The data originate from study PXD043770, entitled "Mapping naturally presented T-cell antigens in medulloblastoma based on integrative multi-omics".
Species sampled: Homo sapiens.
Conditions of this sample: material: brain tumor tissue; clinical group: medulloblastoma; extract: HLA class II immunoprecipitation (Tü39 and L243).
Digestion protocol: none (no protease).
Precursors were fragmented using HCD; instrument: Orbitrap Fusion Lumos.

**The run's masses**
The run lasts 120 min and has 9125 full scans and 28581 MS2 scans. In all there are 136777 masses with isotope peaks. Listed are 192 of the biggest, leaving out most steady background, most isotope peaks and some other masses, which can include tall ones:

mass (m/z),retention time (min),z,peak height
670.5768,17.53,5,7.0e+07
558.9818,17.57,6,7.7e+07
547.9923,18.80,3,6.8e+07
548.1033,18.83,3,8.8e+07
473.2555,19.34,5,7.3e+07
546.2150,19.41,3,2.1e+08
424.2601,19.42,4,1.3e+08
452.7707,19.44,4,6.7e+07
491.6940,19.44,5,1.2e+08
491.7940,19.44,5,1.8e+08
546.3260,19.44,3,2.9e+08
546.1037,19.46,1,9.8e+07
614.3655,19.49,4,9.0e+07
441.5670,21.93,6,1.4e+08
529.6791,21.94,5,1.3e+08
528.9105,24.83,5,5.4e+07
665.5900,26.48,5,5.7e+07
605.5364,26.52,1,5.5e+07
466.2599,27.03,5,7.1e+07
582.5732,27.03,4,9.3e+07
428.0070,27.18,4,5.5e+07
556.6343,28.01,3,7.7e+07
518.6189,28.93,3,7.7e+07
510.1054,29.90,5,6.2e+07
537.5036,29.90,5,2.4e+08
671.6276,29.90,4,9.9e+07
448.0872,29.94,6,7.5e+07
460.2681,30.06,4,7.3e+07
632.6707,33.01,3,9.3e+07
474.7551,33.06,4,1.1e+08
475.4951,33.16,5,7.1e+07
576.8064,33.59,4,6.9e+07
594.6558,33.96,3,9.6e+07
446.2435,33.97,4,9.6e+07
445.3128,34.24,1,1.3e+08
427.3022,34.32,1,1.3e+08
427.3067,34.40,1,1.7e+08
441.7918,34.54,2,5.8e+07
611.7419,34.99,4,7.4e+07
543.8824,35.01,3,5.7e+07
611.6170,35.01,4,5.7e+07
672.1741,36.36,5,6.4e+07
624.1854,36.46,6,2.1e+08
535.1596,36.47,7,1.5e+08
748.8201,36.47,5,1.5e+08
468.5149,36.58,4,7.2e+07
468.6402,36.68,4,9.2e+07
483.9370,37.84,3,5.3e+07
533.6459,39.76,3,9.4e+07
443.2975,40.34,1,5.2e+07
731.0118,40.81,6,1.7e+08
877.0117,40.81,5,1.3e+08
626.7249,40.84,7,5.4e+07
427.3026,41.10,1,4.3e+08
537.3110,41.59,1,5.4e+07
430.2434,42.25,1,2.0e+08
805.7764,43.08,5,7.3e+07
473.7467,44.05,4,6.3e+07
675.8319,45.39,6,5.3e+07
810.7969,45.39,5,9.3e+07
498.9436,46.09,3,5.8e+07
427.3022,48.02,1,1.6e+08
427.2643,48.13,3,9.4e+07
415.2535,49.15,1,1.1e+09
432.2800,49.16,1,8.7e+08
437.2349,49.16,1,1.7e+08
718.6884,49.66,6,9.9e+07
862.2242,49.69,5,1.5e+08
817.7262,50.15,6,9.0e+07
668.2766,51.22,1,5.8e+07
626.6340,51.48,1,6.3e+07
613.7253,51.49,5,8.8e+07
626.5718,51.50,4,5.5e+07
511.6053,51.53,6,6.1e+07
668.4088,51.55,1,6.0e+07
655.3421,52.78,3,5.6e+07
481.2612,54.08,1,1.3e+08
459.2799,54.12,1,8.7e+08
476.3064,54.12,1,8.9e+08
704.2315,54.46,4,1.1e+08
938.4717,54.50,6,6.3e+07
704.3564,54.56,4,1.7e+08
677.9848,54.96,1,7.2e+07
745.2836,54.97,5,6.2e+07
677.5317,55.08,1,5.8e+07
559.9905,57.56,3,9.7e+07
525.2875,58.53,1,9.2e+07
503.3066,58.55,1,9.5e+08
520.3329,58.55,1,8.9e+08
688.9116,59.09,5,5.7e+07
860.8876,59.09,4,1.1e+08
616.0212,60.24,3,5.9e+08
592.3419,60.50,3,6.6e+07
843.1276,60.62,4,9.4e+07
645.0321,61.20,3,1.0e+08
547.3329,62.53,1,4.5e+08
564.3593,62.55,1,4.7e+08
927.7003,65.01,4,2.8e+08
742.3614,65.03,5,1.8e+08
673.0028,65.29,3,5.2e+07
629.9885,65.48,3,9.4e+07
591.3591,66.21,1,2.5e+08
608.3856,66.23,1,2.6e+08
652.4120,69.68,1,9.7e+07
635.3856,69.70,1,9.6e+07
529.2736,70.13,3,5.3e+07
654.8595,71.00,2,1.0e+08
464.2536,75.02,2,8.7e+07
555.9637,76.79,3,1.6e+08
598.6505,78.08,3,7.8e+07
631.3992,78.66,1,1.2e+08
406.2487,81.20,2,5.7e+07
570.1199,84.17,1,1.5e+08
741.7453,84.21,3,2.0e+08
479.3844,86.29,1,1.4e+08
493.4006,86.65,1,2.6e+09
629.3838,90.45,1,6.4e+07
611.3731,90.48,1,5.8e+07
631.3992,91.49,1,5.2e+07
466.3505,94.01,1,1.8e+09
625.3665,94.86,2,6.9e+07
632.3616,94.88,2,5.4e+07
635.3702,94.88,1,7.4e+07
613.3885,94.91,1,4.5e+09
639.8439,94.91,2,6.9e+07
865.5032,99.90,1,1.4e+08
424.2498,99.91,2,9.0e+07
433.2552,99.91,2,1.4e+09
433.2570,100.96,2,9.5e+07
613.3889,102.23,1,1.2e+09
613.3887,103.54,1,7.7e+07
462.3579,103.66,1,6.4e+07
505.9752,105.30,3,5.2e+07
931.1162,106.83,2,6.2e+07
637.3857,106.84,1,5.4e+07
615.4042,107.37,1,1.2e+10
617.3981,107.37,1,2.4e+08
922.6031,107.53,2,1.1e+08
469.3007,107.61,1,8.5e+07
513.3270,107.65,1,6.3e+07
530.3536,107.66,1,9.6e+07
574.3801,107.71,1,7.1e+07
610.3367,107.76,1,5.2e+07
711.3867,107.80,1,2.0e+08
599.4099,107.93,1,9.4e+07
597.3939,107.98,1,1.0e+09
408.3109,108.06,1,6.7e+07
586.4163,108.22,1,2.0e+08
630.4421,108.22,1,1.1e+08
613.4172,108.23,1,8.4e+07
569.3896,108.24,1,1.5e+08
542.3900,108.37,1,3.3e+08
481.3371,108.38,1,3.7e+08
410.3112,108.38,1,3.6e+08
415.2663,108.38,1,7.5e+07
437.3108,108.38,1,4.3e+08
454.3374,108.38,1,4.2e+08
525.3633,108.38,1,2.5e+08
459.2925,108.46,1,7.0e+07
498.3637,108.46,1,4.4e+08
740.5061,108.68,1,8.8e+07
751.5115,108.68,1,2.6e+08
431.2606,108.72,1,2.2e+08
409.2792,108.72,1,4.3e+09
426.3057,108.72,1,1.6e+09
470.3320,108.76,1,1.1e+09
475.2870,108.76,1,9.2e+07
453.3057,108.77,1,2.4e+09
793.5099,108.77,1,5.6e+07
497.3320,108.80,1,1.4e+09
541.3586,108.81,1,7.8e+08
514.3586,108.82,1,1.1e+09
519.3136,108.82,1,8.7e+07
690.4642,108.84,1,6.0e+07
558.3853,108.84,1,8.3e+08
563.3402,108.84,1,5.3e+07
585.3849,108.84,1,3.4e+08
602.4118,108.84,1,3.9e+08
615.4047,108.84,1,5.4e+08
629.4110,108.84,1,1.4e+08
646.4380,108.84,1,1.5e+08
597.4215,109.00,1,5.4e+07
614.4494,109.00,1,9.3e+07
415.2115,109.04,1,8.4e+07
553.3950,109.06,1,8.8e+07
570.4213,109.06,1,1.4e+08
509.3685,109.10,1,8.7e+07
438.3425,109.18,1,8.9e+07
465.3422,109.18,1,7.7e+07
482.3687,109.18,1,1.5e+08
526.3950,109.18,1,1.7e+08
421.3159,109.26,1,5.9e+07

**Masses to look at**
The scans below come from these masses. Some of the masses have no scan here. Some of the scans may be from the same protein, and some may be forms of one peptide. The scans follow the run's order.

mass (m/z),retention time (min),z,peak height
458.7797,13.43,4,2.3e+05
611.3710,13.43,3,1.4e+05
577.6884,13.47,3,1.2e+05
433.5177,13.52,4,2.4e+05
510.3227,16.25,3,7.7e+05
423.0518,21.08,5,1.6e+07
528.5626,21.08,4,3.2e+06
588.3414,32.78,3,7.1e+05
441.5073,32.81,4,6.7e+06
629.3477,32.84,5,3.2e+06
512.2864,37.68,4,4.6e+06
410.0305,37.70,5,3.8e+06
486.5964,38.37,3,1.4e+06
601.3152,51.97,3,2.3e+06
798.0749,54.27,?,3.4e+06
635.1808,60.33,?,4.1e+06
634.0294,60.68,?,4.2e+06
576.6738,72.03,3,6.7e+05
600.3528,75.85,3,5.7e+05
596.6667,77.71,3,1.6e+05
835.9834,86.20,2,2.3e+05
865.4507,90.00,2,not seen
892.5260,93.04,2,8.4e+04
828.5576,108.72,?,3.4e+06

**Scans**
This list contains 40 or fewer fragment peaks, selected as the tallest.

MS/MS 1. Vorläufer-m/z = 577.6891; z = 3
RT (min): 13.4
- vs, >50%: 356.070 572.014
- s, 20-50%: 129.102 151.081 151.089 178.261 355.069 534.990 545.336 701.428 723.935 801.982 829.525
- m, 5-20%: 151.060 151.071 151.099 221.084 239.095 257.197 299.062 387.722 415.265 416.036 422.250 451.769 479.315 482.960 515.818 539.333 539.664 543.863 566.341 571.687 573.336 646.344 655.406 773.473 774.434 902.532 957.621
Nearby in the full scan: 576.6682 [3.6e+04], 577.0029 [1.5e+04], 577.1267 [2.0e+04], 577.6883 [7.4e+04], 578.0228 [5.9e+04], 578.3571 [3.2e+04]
Ion assignments:
ion	m/z
y5	573.336
y6	701.428
y7	829.525
y7^2	415.265
y8	957.621
y8^2	479.315
y11^2	655.406
y12^2	723.935
y12^3	482.960
y13^2	773.473
y14^2	801.982
y14^3	534.990
b4	422.250
b6	646.344
b7	774.434
b7^2	387.722
b8	902.532
b8^2	451.769
b9^2	515.818
a3	257.197
parent-H2O^3	571.687
parent-NH3^3	572.014
Candidates, best first:
#1 KGVHSHKKKKIRTSP, probability 99%

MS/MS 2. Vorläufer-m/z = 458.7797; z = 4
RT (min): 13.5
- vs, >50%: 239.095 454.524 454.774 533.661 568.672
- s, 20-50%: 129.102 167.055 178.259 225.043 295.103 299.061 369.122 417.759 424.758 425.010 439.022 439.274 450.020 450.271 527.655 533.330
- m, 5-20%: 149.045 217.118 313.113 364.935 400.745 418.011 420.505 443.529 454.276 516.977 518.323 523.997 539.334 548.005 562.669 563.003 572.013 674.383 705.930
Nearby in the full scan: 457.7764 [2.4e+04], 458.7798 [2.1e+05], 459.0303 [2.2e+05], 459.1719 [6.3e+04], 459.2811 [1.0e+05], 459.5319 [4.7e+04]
Relative to scan 1, this peptide measures about 101.04 Da heavier. Moved by the same mass, divided by the ion's charge: scan 1's y5 to 674.383 (y6 here), y11^2 to 705.930 (y12^2 here), y14^3 to 568.672 (y15^3 here).
Ion assignments:
ion	m/z
y2	217.118
y6	674.383
y12^2	705.930
y15^3	568.672
b14^3	539.334
parent-H2O^4	454.276
parent-NH3^4	454.524
parent-NH3^4 M+1	454.774
Candidates, best first:
#1 KGVHSHKKKKIRTSPT, probability 90%

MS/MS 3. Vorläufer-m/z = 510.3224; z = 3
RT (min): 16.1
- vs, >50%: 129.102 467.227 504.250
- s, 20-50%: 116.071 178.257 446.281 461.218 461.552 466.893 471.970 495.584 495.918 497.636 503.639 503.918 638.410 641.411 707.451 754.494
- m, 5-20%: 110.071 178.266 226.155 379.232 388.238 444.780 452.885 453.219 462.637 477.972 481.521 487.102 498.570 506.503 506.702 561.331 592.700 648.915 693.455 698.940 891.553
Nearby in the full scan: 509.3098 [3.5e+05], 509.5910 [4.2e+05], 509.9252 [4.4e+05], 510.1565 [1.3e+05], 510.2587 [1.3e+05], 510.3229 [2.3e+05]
Ion assignments:
ion	m/z
y1	116.071
y6	641.411
y7	754.494
y8	891.553
y8^2	446.281
b6	638.410
b7^2	388.238
b8^2	444.780
b13^2	707.451
b7-H2O^2	379.232
b13-NH3^2	698.940
Imm-H	110.071
Candidates, best first:
#1 ARGPKKHLKRVAAP, probability 90%

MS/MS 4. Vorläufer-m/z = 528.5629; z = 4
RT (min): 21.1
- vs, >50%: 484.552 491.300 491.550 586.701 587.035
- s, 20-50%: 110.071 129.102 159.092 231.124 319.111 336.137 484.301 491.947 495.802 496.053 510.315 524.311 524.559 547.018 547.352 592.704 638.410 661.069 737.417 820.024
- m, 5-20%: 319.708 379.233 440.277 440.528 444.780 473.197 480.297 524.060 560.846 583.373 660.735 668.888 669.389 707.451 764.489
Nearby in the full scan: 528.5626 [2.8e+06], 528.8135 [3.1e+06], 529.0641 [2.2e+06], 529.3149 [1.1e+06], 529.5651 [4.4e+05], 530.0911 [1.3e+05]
Compared with scan 3, the neutral mass is about 582.28 Da heavier. Recurring here: scan 3's b6, b8^2 and b13^2. Moved by the same mass, divided by the ion's charge: scan 3's y8^2 to 737.417 (y12^2 here).
Ion assignments:
ion	m/z
y2	336.137
y3	473.197
y11^2	668.888
y12^2	737.417
y12^3	491.947
b5	510.315
b6	638.410
b6^2	319.708
b8^2	444.780
b13^2	707.451
b15^2	820.024
b15^3	547.018
b16^3	592.704
b7-H2O^2	379.233
parent-H2O^4	524.060
parent-NH3^4	524.311
Imm-H	110.071
Imm-W	159.092
parent-NH3^4 M+1	524.559
b15^3 M+1	547.352
y11^2 M+1	669.389
Candidates, best first:
#1 ARGPKKHLKRVAAPKHWM, probability 90%

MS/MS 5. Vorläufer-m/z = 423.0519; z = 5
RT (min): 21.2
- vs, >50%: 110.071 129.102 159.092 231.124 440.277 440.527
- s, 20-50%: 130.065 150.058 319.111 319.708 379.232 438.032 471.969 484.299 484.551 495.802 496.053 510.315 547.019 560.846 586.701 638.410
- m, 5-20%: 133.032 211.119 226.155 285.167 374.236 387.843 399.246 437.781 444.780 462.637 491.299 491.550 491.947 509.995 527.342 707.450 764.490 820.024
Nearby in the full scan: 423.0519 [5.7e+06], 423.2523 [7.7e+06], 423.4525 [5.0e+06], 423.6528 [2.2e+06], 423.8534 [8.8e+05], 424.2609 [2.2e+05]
The same neutral mass as scan 4, at another charge and at about the same time. The peaks in common include scan 4's b5, b6, b6^2, b8^2, b13^2, b15^2, b15^3 and y12^3.
Ion assignments:
ion	m/z
y1	150.058
y12^3	491.947
b3	285.167
b5	510.315
b6	638.410
b6^2	319.708
b8^2	444.780
b13^2	707.450
b13^3	471.969
b15^2	820.024
b15^3	547.019
b2-NH3	211.119
b7-H2O^2	379.232
Imm-H	110.071
Imm-W	159.092
Candidates, best first:
#1 ARGPKKHLKRVAAPKHWM, probability 90%

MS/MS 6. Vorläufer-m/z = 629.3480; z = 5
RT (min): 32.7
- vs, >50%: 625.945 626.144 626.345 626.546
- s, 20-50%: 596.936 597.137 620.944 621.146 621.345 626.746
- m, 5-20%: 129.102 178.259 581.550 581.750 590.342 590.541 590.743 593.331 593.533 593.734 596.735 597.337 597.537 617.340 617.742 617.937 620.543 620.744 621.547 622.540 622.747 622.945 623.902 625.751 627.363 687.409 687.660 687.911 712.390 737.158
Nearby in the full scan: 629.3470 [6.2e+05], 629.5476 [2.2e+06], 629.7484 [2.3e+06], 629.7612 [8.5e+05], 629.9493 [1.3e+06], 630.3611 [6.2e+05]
Ion assignments: nothing assigned
Candidates, best first: not identified

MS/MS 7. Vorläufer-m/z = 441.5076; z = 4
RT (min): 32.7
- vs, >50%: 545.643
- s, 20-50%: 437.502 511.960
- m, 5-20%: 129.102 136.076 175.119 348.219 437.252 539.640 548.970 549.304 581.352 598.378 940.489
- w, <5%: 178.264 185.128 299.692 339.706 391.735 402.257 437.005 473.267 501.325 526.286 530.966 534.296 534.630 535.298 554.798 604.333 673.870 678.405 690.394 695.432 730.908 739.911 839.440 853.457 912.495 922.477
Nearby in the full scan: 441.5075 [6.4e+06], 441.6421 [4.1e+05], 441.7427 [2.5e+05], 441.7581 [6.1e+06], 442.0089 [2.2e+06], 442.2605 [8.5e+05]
Ion assignments:
ion	m/z
y1	175.119
y3	402.257
y4	501.325
y5	598.378
y5^2	299.692
y6	695.432
y6^2	348.219
y7^2	391.735
y8^2	473.267
y9^2	554.798
y10^2	604.333
y13^3	511.960
y14^3	545.643
y5-NH3	581.352
y6-NH3	678.405
y6-NH3^2	339.706
y11-NH3^2	673.870
b9-NH3^2	526.286
parent-H2O^4	437.005
parent-NH3^4	437.252
Imm-Y	136.076
parent-NH3^4 M+1	437.502
Candidates, best first:
#1 KTGIRVYYSPPVARR, probability 99%

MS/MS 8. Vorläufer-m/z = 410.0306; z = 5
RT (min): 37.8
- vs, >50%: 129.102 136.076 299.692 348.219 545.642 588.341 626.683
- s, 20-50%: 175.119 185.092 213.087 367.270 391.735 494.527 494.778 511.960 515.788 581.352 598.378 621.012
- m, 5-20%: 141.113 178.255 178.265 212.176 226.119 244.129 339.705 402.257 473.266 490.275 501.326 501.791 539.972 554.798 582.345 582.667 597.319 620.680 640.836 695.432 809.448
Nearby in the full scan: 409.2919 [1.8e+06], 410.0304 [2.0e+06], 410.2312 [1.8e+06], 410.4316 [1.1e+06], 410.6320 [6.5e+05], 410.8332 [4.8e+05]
Relative to scan 7, this peptide measures about 283.12 Da heavier. Shared peaks include that scan's y5^2, y6, y6^2, y7^2, y8^2, y9^2, y13^3 and y14^3.
Ion assignments:
ion	m/z
y1	175.119
y3	402.257
y4	501.326
y5	598.378
y5^2	299.692
y6	695.432
y6^2	348.219
y7^2	391.735
y8^2	473.266
y9^2	554.798
y13^3	511.960
y14^3	545.642
y15^3	588.341
y16^3	626.683
y5-NH3	581.352
y6-NH3^2	339.705
y14-NH3^2	809.448
int SP	185.092
int PD	213.087
int DK	244.129
Imm-Y	136.076
Candidates, best first:
#1 APDKTGIRVYYSPPVARR, probability 99%

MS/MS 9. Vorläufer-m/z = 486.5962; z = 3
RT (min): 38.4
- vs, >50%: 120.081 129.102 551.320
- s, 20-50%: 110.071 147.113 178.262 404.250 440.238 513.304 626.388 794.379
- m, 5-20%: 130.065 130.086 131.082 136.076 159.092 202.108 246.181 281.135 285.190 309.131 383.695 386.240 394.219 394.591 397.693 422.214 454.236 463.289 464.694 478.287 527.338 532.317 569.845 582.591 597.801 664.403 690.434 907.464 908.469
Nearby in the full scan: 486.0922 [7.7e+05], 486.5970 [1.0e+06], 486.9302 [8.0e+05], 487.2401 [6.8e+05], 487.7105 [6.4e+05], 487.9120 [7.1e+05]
Ion assignments:
ion	m/z
y1	147.113
y2	246.181
y4	404.250
y5	551.320
y6	664.403
y8	908.469
b4	309.131
b5	422.214
b8	794.379
b8^2	397.693
b9	907.464
b9^2	454.236
y1-H2O	129.102
y1-NH3	130.086
y4-H2O	386.240
b12-H2O^2	597.801
a4	281.135
a5	394.219
Imm-H	110.071
Imm-F	120.081
Candidates, best first:
#1 GGGHIKDELFGTVK, probability 99%

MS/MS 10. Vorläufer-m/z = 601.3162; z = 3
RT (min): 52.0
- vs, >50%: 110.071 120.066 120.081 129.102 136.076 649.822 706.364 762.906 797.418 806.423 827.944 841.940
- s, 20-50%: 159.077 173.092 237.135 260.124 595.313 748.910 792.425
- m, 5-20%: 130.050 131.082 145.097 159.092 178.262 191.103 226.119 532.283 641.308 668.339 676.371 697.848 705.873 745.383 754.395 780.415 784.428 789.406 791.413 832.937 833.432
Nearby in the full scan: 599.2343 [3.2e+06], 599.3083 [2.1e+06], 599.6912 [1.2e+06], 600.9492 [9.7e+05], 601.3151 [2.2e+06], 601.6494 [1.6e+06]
Ion assignments:
ion	m/z
y1	120.066
y2	191.103
y13^2	780.415
b10^2	649.822
b11^2	706.364
b12^2	762.906
b13^2	806.423
b14^2	841.940
y2-H2O	173.092
y3-H2O	260.124
b10-NH3^2	641.308
b11-NH3^2	697.848
b12-NH3^2	754.395
b13-H2O^2	797.418
b14-H2O^2	832.937
b14-NH3^2	833.432
parent-H2O^3	595.313
int SA-CO	131.082
int SA	159.077
Imm-W	159.092
Candidates, best first:
#1 NQNIRTWRNDLISAT, probability 90%

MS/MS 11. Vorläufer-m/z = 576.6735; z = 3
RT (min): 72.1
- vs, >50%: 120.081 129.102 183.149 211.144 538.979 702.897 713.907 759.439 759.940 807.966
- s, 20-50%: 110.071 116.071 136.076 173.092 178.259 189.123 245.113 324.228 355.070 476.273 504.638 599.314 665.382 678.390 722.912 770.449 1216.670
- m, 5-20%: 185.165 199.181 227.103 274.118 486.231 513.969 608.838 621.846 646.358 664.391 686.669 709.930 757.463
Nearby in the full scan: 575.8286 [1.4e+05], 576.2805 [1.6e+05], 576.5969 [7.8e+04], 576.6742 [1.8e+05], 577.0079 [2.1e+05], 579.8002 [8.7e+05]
Ion assignments:
ion	m/z
y2	189.123
y7	757.463
y11^2	646.358
y12^2	702.897
y13^2	759.439
y14^2	807.966
y14^3	538.979
b2	211.144
b3	324.228
b10^2	621.846
b11^2	678.390
b13^2	770.449
a2	183.149
Imm-Y	136.076
y13^2 M+1	759.940
Candidates, best first:
#1 LPIIENYKDRLLAIG, probability 98%

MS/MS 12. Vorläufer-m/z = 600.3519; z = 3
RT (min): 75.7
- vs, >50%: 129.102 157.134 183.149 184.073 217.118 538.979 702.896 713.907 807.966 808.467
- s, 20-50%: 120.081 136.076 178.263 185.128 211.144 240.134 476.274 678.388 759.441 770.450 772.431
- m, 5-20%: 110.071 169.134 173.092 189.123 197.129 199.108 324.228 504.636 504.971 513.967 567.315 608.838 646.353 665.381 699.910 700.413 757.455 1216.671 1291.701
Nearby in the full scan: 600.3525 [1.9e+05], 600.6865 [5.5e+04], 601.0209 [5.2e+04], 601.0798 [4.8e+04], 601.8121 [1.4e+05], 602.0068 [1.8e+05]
Compared with scan 11, the neutral mass is about 71.04 Da heavier. The peaks in common include scan 11's y2, y7, y11^2, y12^2, y13^2, y14^2 and y14^3. Moved by the same mass, divided by the ion's charge: scan 11's b11^2 to 713.907 (b12^2 here).
Ion assignments:
ion	m/z
y2	189.123
y7	757.455
y11	1291.701
y11^2	646.353
y12^2	702.896
y13^2	759.441
y14^2	807.966
y14^3	538.979
b2	185.128
b12^2	713.907
b13^2	770.450
a2	157.134
int LPI	324.228
int PIIEN	567.315
Imm-Y	136.076
y14^2 M+1	808.467
Candidates, best first:
#1 ALPIIENYKDRLLAIG, probability 99%

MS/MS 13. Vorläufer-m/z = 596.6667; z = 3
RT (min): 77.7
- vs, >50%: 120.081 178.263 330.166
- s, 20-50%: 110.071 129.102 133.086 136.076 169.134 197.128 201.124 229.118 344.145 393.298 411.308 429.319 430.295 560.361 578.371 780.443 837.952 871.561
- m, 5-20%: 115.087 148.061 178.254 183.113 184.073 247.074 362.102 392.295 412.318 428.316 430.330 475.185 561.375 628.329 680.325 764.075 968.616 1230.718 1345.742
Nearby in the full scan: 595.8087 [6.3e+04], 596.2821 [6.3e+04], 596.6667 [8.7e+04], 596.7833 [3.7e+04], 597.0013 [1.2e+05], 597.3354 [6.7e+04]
Ion assignments:
ion	m/z
y3	330.166
y14^2	780.443
y15^2	837.952
b2	229.118
b3	344.145
b4	475.185
b12	1345.742
a2	201.124
int DDM	362.102
Candidates, best first:
#1 LDDMISTLKKISIPVD, probability 90%

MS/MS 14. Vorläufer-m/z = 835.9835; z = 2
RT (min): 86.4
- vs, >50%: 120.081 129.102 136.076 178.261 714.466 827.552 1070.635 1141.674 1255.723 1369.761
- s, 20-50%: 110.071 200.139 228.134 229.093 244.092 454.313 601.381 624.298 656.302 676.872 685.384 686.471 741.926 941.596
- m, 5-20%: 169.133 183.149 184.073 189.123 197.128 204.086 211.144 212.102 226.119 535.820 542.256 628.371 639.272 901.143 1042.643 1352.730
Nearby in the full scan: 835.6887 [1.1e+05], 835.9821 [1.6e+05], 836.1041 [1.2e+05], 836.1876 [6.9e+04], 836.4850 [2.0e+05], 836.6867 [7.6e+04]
Ion assignments:
ion	m/z
y2	189.123
b4	454.313
b5	601.381
b6	714.466
b7	827.552
b8	941.596
b9	1070.635
b9^2	535.820
b10	1141.674
b11	1255.723
b12	1369.761
b12^2	685.384
b13^2	741.926
b12-NH3	1352.730
b12-NH3^2	676.872
a6	686.471
a9	1042.643
int LN-CO	200.139
int LN	228.134
int NN	229.093
int NE	244.092
Imm-F	120.081
Candidates, best first:
#1 LRAIFILNEANNLGL, probability 99%

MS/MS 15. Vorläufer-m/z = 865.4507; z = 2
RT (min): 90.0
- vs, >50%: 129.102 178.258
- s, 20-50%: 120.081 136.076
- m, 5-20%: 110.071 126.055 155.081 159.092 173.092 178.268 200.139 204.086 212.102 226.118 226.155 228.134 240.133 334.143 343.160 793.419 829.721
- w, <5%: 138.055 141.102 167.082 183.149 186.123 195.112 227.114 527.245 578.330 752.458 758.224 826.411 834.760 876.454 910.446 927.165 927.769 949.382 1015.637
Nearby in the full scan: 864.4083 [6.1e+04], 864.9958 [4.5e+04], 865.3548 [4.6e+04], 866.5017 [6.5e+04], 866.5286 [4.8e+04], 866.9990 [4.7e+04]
Ion assignments: nothing assigned
Candidates, best first: no reliable match

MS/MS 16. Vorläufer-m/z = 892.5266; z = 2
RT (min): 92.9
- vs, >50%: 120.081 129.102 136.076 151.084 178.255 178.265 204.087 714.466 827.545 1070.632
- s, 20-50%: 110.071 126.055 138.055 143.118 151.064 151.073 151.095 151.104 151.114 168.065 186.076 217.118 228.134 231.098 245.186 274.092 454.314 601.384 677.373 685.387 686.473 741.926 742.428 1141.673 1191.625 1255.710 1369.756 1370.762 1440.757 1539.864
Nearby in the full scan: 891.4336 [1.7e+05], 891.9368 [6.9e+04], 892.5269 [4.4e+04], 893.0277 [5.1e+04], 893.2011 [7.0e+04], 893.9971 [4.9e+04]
Relative to scan 14, this peptide measures about 113.09 Da heavier. Recurring here: scan 14's b6, b7, b9, b10, b11, b12, b12^2 and b13^2.
Ion assignments:
ion	m/z
y2	245.186
b4	454.314
b5	601.384
b6	714.466
b7	827.545
b9	1070.632
b10	1141.673
b11	1255.710
b12	1369.756
b12^2	685.387
b13^2	741.926
b14	1539.864
a6	686.473
Imm-F	120.081
b13^2 M+1	742.428
b12 M+1	1370.762
Candidates, best first:
#1 LRAIFILNEANNLGLL, probability 99%

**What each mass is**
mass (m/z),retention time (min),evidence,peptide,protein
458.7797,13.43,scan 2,KGVHSHKKKKIRTSPT,RPL23A
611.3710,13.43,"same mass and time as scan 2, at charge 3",KGVHSHKKKKIRTSPT,RPL23A
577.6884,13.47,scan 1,KGVHSHKKKKIRTSP,RPL23A
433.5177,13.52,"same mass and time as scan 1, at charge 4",KGVHSHKKKKIRTSP,RPL23A
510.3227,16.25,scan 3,ARGPKKHLKRVAAP,RPS4X (or a close relative)
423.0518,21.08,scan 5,ARGPKKHLKRVAAPKHWM,RPS4X (or a close relative)
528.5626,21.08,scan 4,ARGPKKHLKRVAAPKHWM,RPS4X (or a close relative)
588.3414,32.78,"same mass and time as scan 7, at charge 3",KTGIRVYYSPPVARR,MTCL2
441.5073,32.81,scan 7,KTGIRVYYSPPVARR,MTCL2
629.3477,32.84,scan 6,unassigned,-
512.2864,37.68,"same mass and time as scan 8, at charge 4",APDKTGIRVYYSPPVARR,MTCL2
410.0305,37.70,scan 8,APDKTGIRVYYSPPVARR,MTCL2
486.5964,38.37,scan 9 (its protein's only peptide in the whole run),GGGHIKDELFGTVK,TWF2 (rests on one peptide)
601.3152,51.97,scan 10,NQNIRTWRNDLISAT,ITIH2
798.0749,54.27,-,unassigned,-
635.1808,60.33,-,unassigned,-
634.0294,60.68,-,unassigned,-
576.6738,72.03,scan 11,LPIIENYKDRLLAIG,TATDN3
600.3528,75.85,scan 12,ALPIIENYKDRLLAIG,TATDN3
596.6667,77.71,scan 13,LDDMISTLKKISIPVD,CCT3
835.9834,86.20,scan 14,LRAIFILNEANNLGL,ITIH2
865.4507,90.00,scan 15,unassigned,-
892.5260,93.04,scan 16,LRAIFILNEANNLGLL,ITIH2
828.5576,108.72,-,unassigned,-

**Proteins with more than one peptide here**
- Scans 1 and 2: 2 peptides of Large ribosomal subunit protein uL23 (RPL23A, P62750). These scans cover residues 30-45 of its 156 residues.
- Scans 3, 4 and 5: 2 peptides of Small ribosomal subunit protein eS4, X isoform (RPS4X, P62701). These scans cover residues 2-19 of its 263 residues. Each could also come from a close relative.
- Scans 7 and 8: 2 peptides of Microtubule cross-linking factor 2 (MTCL2, O94964). These scans cover residues 1244-1261 of its 1661 residues.
- Scans 10, 14 and 16: 3 peptides of Inter-alpha-trypsin inhibitor heavy chain H2 (ITIH2, P19823). These scans cover residues 352-366 and 393-408 of its 946 residues.
- Scans 11 and 12: 2 peptides of Deoxyribonuclease TATDN3 (TATDN3, Q17R31). These scans cover residues 91-106 of its 274 residues.